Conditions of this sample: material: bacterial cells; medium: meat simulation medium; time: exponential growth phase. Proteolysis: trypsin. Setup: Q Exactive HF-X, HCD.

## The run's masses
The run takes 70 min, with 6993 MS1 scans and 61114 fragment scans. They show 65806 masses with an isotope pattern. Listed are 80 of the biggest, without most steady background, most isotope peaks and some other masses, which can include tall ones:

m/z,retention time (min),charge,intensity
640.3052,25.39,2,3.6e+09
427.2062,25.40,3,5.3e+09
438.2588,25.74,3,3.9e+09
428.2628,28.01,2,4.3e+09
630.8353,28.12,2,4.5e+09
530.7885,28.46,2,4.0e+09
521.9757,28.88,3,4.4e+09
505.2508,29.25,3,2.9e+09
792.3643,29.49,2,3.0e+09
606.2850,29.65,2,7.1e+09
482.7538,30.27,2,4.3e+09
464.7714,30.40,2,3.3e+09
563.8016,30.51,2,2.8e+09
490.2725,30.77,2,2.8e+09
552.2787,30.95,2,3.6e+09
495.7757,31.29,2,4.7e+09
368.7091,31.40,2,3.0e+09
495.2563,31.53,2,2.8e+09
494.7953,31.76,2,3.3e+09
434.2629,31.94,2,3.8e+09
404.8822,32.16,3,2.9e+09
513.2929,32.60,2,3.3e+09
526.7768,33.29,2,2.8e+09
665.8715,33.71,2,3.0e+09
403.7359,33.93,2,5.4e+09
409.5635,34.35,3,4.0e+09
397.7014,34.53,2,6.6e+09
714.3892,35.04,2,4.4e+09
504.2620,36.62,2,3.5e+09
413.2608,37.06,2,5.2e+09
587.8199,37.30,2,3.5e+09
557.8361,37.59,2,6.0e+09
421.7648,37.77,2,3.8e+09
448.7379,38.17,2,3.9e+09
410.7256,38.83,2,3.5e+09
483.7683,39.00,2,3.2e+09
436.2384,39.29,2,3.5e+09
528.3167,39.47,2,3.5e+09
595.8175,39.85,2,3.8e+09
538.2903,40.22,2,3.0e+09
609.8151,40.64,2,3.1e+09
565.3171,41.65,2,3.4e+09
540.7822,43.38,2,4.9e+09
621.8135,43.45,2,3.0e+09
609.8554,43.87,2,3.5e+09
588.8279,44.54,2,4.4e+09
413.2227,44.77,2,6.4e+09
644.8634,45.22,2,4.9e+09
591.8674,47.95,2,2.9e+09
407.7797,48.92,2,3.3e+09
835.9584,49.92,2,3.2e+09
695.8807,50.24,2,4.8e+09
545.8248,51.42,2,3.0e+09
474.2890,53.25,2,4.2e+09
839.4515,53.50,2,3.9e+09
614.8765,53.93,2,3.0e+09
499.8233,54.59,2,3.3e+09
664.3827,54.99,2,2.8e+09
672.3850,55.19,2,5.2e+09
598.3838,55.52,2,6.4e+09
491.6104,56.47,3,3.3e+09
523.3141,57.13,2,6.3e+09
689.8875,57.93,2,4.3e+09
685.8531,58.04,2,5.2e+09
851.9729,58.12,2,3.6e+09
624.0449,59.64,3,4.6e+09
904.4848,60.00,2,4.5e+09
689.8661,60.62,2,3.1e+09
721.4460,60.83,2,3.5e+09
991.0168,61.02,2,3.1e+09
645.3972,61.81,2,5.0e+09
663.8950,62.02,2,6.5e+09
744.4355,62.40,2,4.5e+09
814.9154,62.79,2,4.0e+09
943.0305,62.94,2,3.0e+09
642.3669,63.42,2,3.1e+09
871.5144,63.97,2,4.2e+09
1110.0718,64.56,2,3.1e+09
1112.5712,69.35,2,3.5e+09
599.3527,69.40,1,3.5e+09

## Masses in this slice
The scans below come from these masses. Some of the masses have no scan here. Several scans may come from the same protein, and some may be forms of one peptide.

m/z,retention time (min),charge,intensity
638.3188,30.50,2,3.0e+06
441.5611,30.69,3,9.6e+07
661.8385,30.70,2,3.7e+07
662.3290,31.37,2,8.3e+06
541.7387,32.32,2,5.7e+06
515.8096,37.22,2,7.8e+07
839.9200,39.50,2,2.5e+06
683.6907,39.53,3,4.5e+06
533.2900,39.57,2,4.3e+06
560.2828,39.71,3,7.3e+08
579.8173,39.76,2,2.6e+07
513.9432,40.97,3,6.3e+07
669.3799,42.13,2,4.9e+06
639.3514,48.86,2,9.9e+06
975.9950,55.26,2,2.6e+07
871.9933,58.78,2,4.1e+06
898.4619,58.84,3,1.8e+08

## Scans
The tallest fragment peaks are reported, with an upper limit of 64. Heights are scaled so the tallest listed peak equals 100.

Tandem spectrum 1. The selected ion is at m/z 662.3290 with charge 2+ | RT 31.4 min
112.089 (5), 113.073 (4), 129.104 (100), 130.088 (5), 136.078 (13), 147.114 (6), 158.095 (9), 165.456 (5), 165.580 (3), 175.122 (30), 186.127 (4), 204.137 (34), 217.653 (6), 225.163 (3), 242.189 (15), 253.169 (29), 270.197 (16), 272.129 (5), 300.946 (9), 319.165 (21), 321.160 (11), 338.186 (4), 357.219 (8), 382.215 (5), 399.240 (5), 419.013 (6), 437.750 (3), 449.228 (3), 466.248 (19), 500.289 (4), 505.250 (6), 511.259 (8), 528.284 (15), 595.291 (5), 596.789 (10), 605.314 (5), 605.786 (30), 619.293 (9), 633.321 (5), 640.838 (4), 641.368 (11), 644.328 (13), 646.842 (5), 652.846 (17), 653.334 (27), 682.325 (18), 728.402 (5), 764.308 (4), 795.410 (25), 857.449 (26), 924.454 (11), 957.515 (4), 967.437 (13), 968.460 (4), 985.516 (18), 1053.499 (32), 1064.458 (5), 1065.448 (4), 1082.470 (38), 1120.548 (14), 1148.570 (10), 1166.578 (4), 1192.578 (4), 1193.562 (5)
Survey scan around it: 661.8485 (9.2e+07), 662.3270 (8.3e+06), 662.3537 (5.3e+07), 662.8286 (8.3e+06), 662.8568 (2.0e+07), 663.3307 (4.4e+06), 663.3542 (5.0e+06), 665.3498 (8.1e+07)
Peak identities: 129.104 is y1-18 | 1082.470 is y9 | 204.137 is y2 | 605.786 is y10^2 | 319.165 is y3 | 242.189 is b2 | 136.078 is Y immonium | 967.437 is y8 | 619.293 is y5 | 357.219 is b3 | 147.114 is y1 | 505.250 is y4 | 130.088 is y1-17 | 1064.458 is y9-18 | 1065.448 is y9-17 | 186.127 is y2-18 | 225.163 is b2-17
Hits:
  LKDGYQNWN[Deamidated]GK 0.99
Protein: Sulfurtransferase (CKN69_12245, A0A7Z8CWI6)

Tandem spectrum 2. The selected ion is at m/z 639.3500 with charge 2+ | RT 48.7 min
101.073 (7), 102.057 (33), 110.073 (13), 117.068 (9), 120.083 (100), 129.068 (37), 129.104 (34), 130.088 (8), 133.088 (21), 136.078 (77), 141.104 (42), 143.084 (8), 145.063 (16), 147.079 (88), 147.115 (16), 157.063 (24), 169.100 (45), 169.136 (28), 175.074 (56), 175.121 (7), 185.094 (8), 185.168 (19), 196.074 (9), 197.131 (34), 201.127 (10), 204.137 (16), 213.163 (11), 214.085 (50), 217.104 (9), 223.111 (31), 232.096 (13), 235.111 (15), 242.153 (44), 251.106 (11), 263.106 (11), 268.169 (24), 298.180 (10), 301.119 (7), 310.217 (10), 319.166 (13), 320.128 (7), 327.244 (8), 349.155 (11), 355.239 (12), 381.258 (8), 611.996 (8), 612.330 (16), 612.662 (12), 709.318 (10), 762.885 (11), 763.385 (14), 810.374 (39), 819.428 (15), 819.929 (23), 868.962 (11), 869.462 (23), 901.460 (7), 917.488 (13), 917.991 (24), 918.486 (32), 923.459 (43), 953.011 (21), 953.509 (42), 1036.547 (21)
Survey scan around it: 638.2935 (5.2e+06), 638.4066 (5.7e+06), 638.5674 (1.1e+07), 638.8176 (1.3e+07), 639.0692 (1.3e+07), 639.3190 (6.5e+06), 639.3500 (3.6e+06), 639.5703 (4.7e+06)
Peak identities: 120.083 is F immonium | 242.153 is b3 | 923.459 is y7 | 810.374 is y6 | 102.057 is E immonium | 1036.547 is y8 | 355.239 is b4 | 709.318 is y5 | 143.084 is b2 | 327.244 is a4 | 175.121 is y1
Hits:
  AAVILTEEEFR 0.99
Protein: Sulfurtransferase (CKN69_12245, A0A7Z8CWI6)

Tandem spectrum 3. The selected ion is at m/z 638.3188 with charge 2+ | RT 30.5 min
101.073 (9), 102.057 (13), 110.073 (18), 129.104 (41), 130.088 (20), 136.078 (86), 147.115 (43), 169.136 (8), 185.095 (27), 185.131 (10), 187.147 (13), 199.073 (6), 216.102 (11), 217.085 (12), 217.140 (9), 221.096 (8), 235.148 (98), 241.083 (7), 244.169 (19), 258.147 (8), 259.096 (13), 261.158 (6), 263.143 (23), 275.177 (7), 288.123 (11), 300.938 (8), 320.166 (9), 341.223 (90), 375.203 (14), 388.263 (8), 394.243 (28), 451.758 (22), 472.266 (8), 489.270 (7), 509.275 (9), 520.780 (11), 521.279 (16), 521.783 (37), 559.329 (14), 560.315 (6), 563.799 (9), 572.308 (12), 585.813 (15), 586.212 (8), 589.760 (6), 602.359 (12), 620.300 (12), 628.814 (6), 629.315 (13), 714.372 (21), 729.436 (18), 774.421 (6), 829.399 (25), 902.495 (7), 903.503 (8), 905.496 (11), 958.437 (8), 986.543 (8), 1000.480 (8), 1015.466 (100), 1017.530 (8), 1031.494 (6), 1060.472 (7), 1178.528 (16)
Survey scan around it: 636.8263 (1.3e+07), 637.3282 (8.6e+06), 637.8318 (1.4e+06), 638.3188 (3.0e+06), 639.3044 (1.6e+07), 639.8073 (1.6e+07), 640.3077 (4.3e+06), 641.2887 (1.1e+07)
Peak identities: 147.115 is y1 | 129.104 is y1-18 | 130.088 is y1-17 | 729.436 is y7 | 521.279 is y10-18^2 | 559.329 is y5 | 375.203 is y3 | 629.315 is prec-18^2 | 102.057 is a1 | 217.085 is b2 | 101.073 is Q immonium | 586.212 is b6-18 | 261.158 is y2 | 199.073 is b2-18
Hits:
  ESDSQGLAINNK 0.99
Protein: DUF916 and DUF3324 domain-containing protein (MX635_13035, A0AAW8RGV7)
Likely co-fragmented peptide: VYGEDGGQMPPK/2 at m/z 639.30, with 244.169 is y2 | 263.143 is b2 | 320.166 is b3 | 341.223 is y3 | 472.266 is y4 | 714.372 is y7 | 829.399 is y8 | 958.437 is y9 | 1015.466 is y10 | 1178.528 is y11

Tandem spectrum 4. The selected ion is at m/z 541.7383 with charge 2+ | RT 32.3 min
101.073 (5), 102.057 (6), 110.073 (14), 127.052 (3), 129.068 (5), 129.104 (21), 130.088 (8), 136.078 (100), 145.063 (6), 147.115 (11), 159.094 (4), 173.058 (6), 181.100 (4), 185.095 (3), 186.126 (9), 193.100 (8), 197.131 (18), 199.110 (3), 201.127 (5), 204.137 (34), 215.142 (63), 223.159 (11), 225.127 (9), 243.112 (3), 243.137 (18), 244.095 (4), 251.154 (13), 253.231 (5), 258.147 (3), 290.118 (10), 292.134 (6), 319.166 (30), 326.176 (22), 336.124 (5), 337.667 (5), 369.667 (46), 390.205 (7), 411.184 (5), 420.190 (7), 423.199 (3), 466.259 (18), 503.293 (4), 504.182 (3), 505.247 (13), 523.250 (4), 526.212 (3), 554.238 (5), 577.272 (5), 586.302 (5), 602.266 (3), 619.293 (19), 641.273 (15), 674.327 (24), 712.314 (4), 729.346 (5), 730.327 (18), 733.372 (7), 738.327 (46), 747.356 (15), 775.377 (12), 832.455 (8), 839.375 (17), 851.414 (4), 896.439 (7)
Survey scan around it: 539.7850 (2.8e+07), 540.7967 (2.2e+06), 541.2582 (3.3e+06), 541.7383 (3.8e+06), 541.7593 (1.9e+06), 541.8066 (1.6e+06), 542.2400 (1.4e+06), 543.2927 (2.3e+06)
Compared with scan 1, the neutral mass is about 241.18 Da lighter. Recurring here: scan 1's y1, y2, y3, y4 and y5.
Peak identities: 136.078 is Y immonium | 204.137 is y2 | 319.166 is y3 | 129.104 is y1-18 | 619.293 is y5 | 730.327 is y6-17 | 747.356 is y6 | 505.247 is y4 | 147.115 is y1 | 186.126 is y2-18 | 130.088 is y1-17 | 145.063 is a2 | 173.058 is b2 | 101.073 is Q immonium | 336.124 is b3 | 159.094 is W immonium | 602.266 is y5-17
Hits:
  DGYQNWN[Deamidated]GK 0.99
Protein: Sulfurtransferase (CKN69_12245, A0A7Z8CWI6)

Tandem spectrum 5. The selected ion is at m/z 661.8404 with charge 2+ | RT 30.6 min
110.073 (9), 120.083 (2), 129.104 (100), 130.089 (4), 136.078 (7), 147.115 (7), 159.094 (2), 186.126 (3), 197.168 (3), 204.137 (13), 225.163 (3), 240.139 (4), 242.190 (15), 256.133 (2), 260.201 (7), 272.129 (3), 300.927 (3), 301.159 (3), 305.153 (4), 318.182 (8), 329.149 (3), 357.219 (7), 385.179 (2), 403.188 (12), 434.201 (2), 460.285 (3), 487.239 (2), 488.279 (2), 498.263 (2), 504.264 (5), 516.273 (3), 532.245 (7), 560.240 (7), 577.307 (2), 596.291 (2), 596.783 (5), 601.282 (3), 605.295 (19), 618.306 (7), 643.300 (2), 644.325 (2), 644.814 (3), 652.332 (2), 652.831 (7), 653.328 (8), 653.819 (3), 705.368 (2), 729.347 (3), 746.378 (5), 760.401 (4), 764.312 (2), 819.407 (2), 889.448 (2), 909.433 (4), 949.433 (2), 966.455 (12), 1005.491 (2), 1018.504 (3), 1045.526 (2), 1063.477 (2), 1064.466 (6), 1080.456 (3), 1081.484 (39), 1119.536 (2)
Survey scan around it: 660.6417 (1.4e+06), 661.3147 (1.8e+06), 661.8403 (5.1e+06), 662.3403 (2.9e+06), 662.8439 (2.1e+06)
Compared with scan 1, this peptide measures about 0.98 Da lighter. Shared peaks include that scan's b2, b3, y1 and y2. Moved by the same mass: that scan's y3 to 318.182, y4 to 504.264, y5 to 618.306, y8 to 966.455, y9 to 1081.484.
Peak identities: 129.104 is y1-18 | 1081.484 is y9 | 605.295 is y10^2 | 242.190 is b2 | 204.137 is y2 | 966.455 is y8 | 318.182 is y3 | 653.328 is prec-17^2 | 618.306 is y5 | 136.078 is Y immonium | 147.115 is y1 | 357.219 is b3 | 532.245 is y9-18^2 | 652.831 is prec-18^2 | 1064.466 is y9-17 | 596.783 is y10-17^2 | 504.264 is y4 | 130.089 is y1-17 | 909.433 is y7 | 301.159 is y3-17 | 186.126 is y2-18 | 729.347 is y6-17 | 225.163 is b2-17 | 601.282 is y5-17 | 1063.477 is y9-18 | 159.094 is W immonium | 819.407 is b7 | 1119.536 is b9 | 1005.491 is b8 | 949.433 is y8-17 | 705.368 is b6 | 487.239 is y4-17 | 596.291 is y10-18^2 | 577.307 is b5
Hits:
  LKDGYQNWNGK 0.99
Protein: Sulfurtransferase (CKN69_12245, A0A7Z8CWI6)

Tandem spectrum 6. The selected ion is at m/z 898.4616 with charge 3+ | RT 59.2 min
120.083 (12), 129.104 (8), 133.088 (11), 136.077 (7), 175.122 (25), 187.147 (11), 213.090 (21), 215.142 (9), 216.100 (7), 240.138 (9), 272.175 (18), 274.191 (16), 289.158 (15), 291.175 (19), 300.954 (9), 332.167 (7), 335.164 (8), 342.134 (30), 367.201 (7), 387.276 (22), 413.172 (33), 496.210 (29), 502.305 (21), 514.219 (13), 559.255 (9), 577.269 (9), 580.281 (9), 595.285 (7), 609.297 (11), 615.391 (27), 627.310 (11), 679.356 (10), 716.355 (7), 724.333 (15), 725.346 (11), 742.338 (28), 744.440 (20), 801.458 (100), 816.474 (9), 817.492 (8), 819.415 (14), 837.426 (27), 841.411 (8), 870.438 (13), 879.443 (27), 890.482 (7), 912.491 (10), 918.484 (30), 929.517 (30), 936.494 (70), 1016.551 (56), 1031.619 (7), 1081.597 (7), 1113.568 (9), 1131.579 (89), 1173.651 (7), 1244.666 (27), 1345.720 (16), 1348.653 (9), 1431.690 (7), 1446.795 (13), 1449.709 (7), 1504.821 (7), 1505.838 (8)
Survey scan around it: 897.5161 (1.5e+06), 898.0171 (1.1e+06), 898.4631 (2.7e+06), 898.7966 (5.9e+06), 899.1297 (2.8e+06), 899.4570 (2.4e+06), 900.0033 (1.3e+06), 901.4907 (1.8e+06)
Peak identities: 801.458 is y7 | 1131.579 is y10 | 936.494 is b8 | 1016.551 is y9 | 413.172 is internal-PDEA | 918.484 is b8-18 | 929.517 is y8 | 342.134 is internal-PDE | 879.443 is y16^2 | 615.391 is y5 | 1244.666 is y11 | 837.426 is b7 | 175.122 is y1 | 387.276 is y3 | 502.305 is y4 | 213.090 is internal-PD | 744.440 is y6 | 274.191 is y2 | 1345.720 is y12 | 724.333 is b6 | 819.415 is b7-18 | 514.219 is internal-PDEAT | 870.438 is y16-18^2 | 120.083 is F immonium | 627.310 is internal-PDEATL | 187.147 is internal-TL-28 | 912.491 is y8-17 | 240.138 is b2-18 | 559.255 is b5-18 | 1113.568 is y10-18 | 215.142 is internal-TL | 577.269 is b5 | 1348.653 is b12 | 1431.690 is b13-18 | 716.355 is b13-18^2 | 1449.709 is b13 | 216.100 is internal-SQ
Hits:
  EKGFDFIVPDEATLDSQGELDIVR 0.99
Protein: Ribosome hibernation promoting factor (raiA, A0A2R7ZYR9)

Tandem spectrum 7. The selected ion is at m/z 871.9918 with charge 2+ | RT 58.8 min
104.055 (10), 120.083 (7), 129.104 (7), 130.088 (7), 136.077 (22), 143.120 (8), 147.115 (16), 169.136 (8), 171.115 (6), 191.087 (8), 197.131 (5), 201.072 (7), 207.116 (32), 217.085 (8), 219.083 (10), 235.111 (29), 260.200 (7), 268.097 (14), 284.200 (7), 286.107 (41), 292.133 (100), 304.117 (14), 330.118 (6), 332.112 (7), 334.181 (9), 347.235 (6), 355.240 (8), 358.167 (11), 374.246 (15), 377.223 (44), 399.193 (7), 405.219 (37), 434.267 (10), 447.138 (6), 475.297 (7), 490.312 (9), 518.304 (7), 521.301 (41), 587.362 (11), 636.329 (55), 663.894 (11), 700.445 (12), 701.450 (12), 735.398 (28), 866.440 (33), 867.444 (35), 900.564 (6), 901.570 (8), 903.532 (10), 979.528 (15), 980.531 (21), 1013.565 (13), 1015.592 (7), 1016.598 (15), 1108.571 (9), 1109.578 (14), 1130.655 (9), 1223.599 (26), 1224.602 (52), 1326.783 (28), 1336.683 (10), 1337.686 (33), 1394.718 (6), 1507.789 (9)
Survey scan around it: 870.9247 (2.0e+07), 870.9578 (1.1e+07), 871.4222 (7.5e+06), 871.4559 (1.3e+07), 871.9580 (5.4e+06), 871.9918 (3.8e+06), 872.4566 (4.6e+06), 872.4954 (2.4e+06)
Peak identities: 286.107 is b3-18 | 1326.783 is y12 | 147.115 is y1 | 374.246 is y3 | 1016.598 is y9 | 304.117 is b3 | 663.894 is y12^2 | 903.532 is y8 | 1130.655 is y10 | 129.104 is y1-18 | 475.297 is y4 | 130.088 is y1-17 | 399.193 is b4-18
Hits:
  DSTLPVNLTDIVTVQK 0.99
Protein: DUF916 and DUF3324 domain-containing protein (MX635_13035, A0AAW8RGV7)
Likely co-fragmented peptide: MSEDDFDSILNVNLK/2 at m/z 870.42, with 219.083 is b2 | 260.200 is y2 | 587.362 is y5 | 700.445 is y6 | 900.564 is y8 | 1015.592 is y9

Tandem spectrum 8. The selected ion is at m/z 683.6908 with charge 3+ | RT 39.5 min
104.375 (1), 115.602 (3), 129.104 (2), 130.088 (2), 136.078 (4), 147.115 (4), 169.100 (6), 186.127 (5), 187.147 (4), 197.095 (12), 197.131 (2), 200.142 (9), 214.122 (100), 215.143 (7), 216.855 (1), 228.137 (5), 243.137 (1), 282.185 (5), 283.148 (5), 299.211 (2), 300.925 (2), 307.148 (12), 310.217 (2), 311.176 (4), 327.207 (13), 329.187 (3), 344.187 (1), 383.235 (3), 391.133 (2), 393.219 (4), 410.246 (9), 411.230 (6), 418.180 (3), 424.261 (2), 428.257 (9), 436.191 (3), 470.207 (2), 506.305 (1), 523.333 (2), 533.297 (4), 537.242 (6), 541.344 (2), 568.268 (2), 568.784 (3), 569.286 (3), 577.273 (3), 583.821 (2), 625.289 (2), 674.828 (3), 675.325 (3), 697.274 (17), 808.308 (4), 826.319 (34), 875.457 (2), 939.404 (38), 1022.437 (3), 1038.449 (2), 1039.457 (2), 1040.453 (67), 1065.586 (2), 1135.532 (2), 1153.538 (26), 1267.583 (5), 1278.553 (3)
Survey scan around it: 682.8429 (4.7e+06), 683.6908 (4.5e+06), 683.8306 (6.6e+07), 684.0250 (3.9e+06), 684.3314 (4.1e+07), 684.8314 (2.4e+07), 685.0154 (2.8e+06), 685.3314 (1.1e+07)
Peak identities: 215.143 is a2 | 136.078 is Y immonium | 147.115 is y1 | 533.297 is y10^2 | 1065.586 is y10 | 130.088 is y1-17 | 583.821 is y11^2 | 129.104 is y1-18 | 243.137 is b2
Hits:
  LEKYFSDTPDATAHVNLK 0.90
Protein: Ribosome hibernation promoting factor (raiA, A0A2R7ZYR9)
Likely co-fragmented peptide: VNITLEC[Carbamidomethyl]TEC[Carbamidomethyl]K/2 at m/z 683.83, with 214.122 is b2 | 307.148 is y2 | 327.207 is b3 | 428.257 is b4 | 436.191 is y3 | 537.242 is y4 | 541.344 is b5 | 697.274 is y5 | 826.319 is y6 | 939.404 is y7 | 1040.453 is y8 | 1153.538 is y9 | 1267.583 is y10

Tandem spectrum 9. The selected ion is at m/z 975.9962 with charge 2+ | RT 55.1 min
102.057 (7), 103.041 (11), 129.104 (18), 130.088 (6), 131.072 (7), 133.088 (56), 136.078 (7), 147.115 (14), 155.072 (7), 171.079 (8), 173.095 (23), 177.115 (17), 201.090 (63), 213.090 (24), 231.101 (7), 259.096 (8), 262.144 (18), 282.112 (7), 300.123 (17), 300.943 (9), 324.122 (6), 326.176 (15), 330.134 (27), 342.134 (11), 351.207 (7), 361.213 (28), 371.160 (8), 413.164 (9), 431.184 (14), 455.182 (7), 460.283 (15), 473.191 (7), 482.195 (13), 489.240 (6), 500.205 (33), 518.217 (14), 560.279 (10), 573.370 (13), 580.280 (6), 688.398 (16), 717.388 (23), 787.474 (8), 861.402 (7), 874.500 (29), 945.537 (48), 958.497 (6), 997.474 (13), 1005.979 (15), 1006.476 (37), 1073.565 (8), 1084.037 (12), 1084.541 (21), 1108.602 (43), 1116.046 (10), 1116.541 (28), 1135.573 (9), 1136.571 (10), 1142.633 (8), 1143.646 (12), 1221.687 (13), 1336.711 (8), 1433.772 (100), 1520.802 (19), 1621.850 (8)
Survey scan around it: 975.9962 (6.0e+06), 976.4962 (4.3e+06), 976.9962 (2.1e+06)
Peak identities: 1433.772 is y13 | 201.090 is b2 | 945.537 is y9 | 1108.602 is y10 | 500.205 is b5-18 | 874.500 is y8 | 361.213 is y3 | 330.134 is b3 | 213.090 is internal-PD | 717.388 is y13^2 | 173.095 is a2 | 1520.802 is y14 | 129.104 is y1-18 | 262.144 is y2 | 300.123 is internal-SPD | 688.398 is y6 | 326.176 is internal-PDL | 460.283 is y4 | 147.115 is y1 | 518.217 is b5 | 431.184 is b4 | 573.370 is y5 | 1221.687 is y11 | 560.279 is internal-PDLYA | 1336.711 is y12 | 1621.850 is y15 | 787.474 is y7 | 259.096 is internal-EE | 102.057 is E immonium | 136.078 is Y immonium | 282.112 is internal-SPD-18 | 231.101 is internal-ET | 489.240 is internal-PDLY | 130.088 is y1-17
Hits:
  AEETSPDLYASVDLVVDK 0.99
Protein: Ribosome hibernation promoting factor (raiA, A0A2R7ZYR9)

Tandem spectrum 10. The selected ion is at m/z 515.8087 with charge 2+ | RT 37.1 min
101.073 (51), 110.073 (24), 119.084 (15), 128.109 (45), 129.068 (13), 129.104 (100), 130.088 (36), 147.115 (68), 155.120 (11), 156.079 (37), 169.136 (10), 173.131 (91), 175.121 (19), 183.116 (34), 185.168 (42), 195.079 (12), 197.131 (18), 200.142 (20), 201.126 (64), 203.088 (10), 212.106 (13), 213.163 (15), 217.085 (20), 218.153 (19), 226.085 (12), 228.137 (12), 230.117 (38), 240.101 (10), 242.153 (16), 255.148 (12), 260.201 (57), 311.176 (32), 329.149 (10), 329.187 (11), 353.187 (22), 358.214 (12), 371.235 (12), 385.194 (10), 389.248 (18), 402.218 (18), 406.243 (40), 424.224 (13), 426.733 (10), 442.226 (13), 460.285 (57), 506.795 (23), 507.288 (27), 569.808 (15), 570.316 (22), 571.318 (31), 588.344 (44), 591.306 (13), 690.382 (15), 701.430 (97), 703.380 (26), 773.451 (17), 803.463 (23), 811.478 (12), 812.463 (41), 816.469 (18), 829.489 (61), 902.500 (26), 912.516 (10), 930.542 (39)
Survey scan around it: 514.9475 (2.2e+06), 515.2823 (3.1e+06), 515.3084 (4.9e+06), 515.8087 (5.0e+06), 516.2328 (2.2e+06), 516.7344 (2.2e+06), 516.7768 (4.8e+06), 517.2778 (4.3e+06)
Peak identities: 129.104 is y1-18 | 701.430 is y6 | 173.131 is a2 | 147.115 is y1 | 201.126 is b2 | 829.489 is y7 | 260.201 is y2 | 460.285 is y4 | 101.073 is Q immonium | 588.344 is y5 | 812.463 is y7-17 | 406.243 is y7-18^2 | 930.542 is y8 | 230.117 is internal-TQ | 130.088 is y1-17 | 183.116 is b2-18 | 311.176 is b3-18 | 571.318 is y5-17 | 506.795 is prec-17^2 | 389.248 is y3 | 242.153 is internal-QL | 212.106 is internal-TQ-18 | 371.235 is y3-18 | 811.478 is y7-18 | 329.187 is b3 | 329.149 is internal-QAE
Hits:
  VTQLQAELK isolated at M+1 0.90
  QVTNKELAK 0.05

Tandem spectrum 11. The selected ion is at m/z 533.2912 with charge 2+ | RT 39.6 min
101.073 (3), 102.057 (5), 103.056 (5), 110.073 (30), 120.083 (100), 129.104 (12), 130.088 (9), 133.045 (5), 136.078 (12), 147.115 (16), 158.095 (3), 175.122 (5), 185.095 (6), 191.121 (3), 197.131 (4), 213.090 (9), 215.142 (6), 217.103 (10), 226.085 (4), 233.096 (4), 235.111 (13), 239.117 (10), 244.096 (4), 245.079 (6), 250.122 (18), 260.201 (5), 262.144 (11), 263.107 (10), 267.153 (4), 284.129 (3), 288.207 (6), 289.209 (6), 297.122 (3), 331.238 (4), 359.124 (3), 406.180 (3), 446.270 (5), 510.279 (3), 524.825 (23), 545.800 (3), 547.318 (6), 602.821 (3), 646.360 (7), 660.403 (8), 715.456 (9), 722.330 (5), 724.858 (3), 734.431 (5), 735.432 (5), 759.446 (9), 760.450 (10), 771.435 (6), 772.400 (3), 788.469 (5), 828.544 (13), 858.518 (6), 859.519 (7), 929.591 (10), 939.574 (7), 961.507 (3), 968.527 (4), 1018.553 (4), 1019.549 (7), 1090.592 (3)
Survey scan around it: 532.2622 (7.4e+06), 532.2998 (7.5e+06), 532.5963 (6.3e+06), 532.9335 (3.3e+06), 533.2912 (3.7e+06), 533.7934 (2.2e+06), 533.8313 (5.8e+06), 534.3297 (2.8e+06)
Peak identities: 110.073 is H immonium | 147.115 is y1 | 129.104 is y1-18 | 213.090 is b2 | 130.088 is y1-17 | 185.095 is a2 | 260.201 is y2 | 968.527 is y9 | 284.129 is b3
Hits:
  PDATAHVNLK 0.55
  anything else 0.45
Protein: Ribosome hibernation promoting factor (raiA, A0A2R7ZYR9), if the peptide is right

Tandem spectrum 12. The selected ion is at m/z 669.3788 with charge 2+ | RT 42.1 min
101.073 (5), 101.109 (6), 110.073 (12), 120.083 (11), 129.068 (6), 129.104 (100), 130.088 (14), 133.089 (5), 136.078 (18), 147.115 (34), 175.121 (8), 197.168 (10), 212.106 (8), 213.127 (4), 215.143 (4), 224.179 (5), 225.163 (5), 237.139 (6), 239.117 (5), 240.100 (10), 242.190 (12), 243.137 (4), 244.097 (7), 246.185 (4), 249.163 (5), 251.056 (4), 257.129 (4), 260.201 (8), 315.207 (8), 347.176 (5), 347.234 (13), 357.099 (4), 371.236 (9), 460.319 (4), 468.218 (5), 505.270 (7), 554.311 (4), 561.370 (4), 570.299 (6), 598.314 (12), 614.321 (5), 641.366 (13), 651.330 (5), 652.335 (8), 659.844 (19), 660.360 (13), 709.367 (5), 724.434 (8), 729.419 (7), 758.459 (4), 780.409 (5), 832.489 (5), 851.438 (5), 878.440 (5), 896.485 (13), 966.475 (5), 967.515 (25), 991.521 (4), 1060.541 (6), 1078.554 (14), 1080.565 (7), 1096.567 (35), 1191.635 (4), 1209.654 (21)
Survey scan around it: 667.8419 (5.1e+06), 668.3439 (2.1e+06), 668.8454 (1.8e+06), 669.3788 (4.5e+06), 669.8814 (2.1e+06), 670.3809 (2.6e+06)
Peak identities: 129.104 is y1-18 | 1096.567 is y10 | 147.115 is y1 | 967.515 is y9 | 1209.654 is y11 | 136.078 is Y immonium | 130.088 is y1-17 | 1078.554 is b10 | 896.485 is y8 | 347.234 is y3 | 242.190 is b2 | 371.236 is b3 | 260.201 is y2 | 724.434 is y6 | 244.097 is internal-AGD | 101.109 is a1 | 129.068 is internal-AG | 1060.541 is b10-18 | 224.179 is b2-18 | 878.440 is b8 | 101.073 is internal-AG-28 | 225.163 is b2-17 | 614.321 is b6 | 243.137 is internal-LE | 1191.635 is b11 | 460.319 is y4 | 215.143 is internal-TL | 561.370 is y5 | 991.521 is b9
Hits:
  KLEAGDYTLSLK 0.99
Protein: DUF916 and DUF3324 domain-containing protein (MX635_13035, A0AAW8RGV7)

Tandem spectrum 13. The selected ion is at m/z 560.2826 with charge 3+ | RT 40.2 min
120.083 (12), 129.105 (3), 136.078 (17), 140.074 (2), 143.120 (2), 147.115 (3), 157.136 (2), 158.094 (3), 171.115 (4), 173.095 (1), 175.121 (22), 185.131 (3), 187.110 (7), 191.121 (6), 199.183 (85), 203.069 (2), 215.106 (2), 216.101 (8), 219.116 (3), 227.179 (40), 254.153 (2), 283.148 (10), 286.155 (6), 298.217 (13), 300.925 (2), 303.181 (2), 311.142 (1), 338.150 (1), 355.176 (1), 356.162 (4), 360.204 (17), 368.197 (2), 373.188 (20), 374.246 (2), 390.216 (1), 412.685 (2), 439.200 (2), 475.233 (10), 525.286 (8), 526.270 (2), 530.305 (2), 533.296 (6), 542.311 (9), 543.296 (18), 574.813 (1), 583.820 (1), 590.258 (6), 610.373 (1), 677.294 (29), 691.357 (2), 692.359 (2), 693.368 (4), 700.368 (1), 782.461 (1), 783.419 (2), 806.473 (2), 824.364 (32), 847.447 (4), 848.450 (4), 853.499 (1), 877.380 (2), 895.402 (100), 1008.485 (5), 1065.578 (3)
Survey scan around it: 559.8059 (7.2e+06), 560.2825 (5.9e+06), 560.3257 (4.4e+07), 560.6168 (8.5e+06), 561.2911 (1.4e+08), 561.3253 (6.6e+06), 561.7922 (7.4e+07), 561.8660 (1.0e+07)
Compared with scan 8, the neutral mass is about 370.22 Da lighter. Shared peaks include scan 8's y1, y10, y10^2 and y11^2.
Peak identities: 136.078 is Y immonium | 120.083 is F immonium | 283.148 is a2 | 533.296 is y10^2 | 129.105 is y1-18 | 1065.578 is y10 | 147.115 is y1 | 374.246 is y3 | 311.142 is b2 | 782.461 is y7 | 610.373 is y5 | 583.820 is y11^2 | 574.813 is y11-18^2 | 853.499 is y8
Hits:
  YFSDTPDATAHVNLK 0.90
Protein: Ribosome hibernation promoting factor (raiA, A0A2R7ZYR9)

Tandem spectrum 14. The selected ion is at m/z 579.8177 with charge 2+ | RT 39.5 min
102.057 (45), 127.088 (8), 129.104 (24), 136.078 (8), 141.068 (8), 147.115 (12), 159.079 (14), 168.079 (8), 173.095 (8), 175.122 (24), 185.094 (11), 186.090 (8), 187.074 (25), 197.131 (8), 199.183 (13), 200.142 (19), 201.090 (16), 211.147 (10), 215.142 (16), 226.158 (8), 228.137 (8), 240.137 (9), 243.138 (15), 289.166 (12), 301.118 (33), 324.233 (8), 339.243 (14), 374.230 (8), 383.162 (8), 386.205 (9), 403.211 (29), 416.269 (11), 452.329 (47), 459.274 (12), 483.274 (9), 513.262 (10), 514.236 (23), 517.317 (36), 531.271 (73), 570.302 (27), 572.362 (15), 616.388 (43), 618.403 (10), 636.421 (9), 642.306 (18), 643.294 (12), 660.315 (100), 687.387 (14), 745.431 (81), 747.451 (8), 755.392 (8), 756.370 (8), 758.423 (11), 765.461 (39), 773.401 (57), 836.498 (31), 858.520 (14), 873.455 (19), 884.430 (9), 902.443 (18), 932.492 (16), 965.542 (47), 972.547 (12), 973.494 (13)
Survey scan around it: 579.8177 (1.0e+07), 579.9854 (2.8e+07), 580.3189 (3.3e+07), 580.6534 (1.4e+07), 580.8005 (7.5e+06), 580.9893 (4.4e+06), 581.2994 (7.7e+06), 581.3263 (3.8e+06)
Peak identities: 745.431 is y7 | 102.057 is E immonium | 616.388 is y6 | 517.317 is y5 | 301.118 is b3 | 187.074 is b2 | 175.122 is y1 | 159.079 is a2 | 858.520 is y8 | 416.269 is y4
Hits:
  GENIEVTGAIR 0.99
Protein: Ribosome hibernation promoting factor (raiA, A0A2R7ZYR9)
Likely co-fragmented peptide: KPILPSEAELEQNNR/3 at m/z 579.98, with 226.158 is b2 | 289.166 is y2 | 339.243 is b3 | 403.211 is y3 | 452.329 is b4 | 531.271 is y4 | 636.421 is b6 | 660.315 is y5 | 765.461 is b7 | 773.401 is y6 | 836.498 is b8 | 902.443 is y7 | 965.542 is b9

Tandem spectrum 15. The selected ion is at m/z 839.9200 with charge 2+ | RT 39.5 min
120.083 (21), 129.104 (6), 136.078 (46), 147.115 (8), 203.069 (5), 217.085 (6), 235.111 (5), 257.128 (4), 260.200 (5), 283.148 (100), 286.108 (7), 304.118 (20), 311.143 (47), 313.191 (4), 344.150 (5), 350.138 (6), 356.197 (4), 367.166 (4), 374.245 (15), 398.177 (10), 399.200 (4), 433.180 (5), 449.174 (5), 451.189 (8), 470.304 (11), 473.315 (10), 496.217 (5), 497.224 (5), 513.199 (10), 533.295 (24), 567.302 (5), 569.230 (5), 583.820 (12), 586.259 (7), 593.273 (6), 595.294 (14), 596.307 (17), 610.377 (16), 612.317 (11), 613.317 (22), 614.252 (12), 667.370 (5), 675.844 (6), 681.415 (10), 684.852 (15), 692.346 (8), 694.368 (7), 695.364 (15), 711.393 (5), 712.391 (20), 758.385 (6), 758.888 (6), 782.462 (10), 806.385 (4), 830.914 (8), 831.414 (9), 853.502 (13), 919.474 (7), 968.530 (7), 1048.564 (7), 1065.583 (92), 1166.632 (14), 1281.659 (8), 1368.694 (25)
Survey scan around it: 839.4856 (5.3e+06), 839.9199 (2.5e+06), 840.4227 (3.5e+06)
Same neutral mass as scan 13, at another charge. Recurring here: scan 13's y1, y3, y5, y7, y8, y10, y10^2 and y11^2.
Peak identities: 283.148 is a2 | 1065.583 is y10 | 311.143 is b2 | 136.078 is Y immonium | 1368.694 is y13 | 533.295 is y10^2 | 120.083 is F immonium | 304.118 is internal-SDT | 610.377 is y5 | 684.852 is y13^2 | 374.245 is y3 | 1166.632 is y11 | 853.502 is y8 | 583.820 is y11^2 | 614.252 is b5 | 681.415 is y6 | 782.462 is y7 | 473.315 is y4 | 398.177 is b3 | 831.414 is prec-18^2+i | 147.115 is y1 | 451.189 is internal-FSDT | 830.914 is prec-18^2 | 1281.659 is y12 | 586.259 is a5 | 968.530 is y9 | 1048.564 is y10-17 | 286.108 is internal-SDT-18 | 350.138 is internal-FSD | 217.085 is internal-DT | 593.273 is internal-PDATAH | 129.104 is y1-18 | 758.888 is y14^2+i | 758.385 is y14^2 | 675.844 is y13-18^2 | 235.111 is internal-FS | 260.200 is y2 | 203.069 is internal-SD
Hits:
  YFSDTPDATAHVNLK 0.99
Protein: Ribosome hibernation promoting factor (raiA, A0A2R7ZYR9)

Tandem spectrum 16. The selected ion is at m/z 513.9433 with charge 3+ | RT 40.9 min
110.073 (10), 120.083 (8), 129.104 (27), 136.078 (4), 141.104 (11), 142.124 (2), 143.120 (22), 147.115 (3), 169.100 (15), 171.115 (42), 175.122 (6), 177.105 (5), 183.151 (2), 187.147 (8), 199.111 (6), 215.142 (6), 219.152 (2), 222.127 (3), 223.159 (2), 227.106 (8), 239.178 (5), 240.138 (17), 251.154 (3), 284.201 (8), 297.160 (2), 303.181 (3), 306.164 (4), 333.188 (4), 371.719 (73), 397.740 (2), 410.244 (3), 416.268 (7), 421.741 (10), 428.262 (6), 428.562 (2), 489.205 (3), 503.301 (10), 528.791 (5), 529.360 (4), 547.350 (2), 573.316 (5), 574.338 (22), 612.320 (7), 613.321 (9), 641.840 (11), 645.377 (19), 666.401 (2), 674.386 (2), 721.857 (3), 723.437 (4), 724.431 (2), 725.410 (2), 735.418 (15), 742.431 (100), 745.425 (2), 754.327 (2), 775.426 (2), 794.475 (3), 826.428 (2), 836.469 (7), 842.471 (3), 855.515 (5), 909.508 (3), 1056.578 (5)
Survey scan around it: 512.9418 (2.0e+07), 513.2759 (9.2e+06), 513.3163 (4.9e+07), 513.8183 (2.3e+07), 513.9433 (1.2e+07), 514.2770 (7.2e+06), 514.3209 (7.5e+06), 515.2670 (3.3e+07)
Peak identities: 240.138 is b2-18 | 169.100 is b3-18^2 | 641.840 is y12^2 | 110.073 is H immonium | 120.083 is F immonium | 416.268 is y4 | 175.122 is y1 | 1056.578 is y10 | 528.791 is y10^2 | 723.437 is y7 | 909.508 is y9 | 303.181 is y3 | 794.475 is y8 | 397.740 is y8^2
Hits:
  EKPEFDAGHILGAR 0.99
Protein: Sulfurtransferase (CKN69_12245, A0A7Z8CWI6)

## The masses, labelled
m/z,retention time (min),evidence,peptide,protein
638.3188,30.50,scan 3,ESDSQGLAINNK,DUF916 and DUF3324 domain-containing protein (A0AAW8RGV7)
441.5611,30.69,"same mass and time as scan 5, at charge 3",LKDGYQNWNGK,Sulfurtransferase (A0A7Z8CWI6)
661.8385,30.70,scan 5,LKDGYQNWNGK,Sulfurtransferase (A0A7Z8CWI6)
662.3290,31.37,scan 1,LKDGYQNWN[Deamidated]GK,Sulfurtransferase (A0A7Z8CWI6)
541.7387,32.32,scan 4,DGYQNWN[Deamidated]GK,Sulfurtransferase (A0A7Z8CWI6)
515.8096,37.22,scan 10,VTQLQAELK isolated at M+1,-
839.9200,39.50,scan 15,YFSDTPDATAHVNLK,raiA
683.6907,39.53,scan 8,LEKYFSDTPDATAHVNLK,raiA
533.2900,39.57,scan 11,PDATAHVNLK (uncertain),"raiA, if the peptide is right"
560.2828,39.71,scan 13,YFSDTPDATAHVNLK,raiA
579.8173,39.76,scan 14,GENIEVTGAIR,raiA
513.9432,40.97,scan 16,EKPEFDAGHILGAR,Sulfurtransferase (A0A7Z8CWI6)
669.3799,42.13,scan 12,KLEAGDYTLSLK,DUF916 and DUF3324 domain-containing protein (A0AAW8RGV7)
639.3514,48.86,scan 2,AAVILTEEEFR,Sulfurtransferase (A0A7Z8CWI6)
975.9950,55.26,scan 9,AEETSPDLYASVDLVVDK,raiA
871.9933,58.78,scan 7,DSTLPVNLTDIVTVQK,DUF916 and DUF3324 domain-containing protein (A0AAW8RGV7)
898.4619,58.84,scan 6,EKGFDFIVPDEATLDSQGELDIVR,raiA

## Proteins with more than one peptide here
- Scans 1, 2, 4, 5 and 16: 4 peptides of Sulfurtransferase (CKN69_12245, A0A7Z8CWI6). These scans cover residues 32-42, 55-68 and 116-126 of its 130 residues.
- Scans 3, 7 and 12: 3 peptides of DUF916 and DUF3324 domain-containing protein (MX635_13035, A0AAW8RGV7). These scans cover residues 102-117, 161-172 and 264-275 of its 371 residues.
- Scans 6, 8, 9, 13, 14 and 15: 5 peptides of Ribosome hibernation promoting factor (raiA, A0A2R7ZYR9). These scans cover residues 8-18, 28-45, 67-84 and 102-125 of its 178 residues. Scan 11 may belong here too.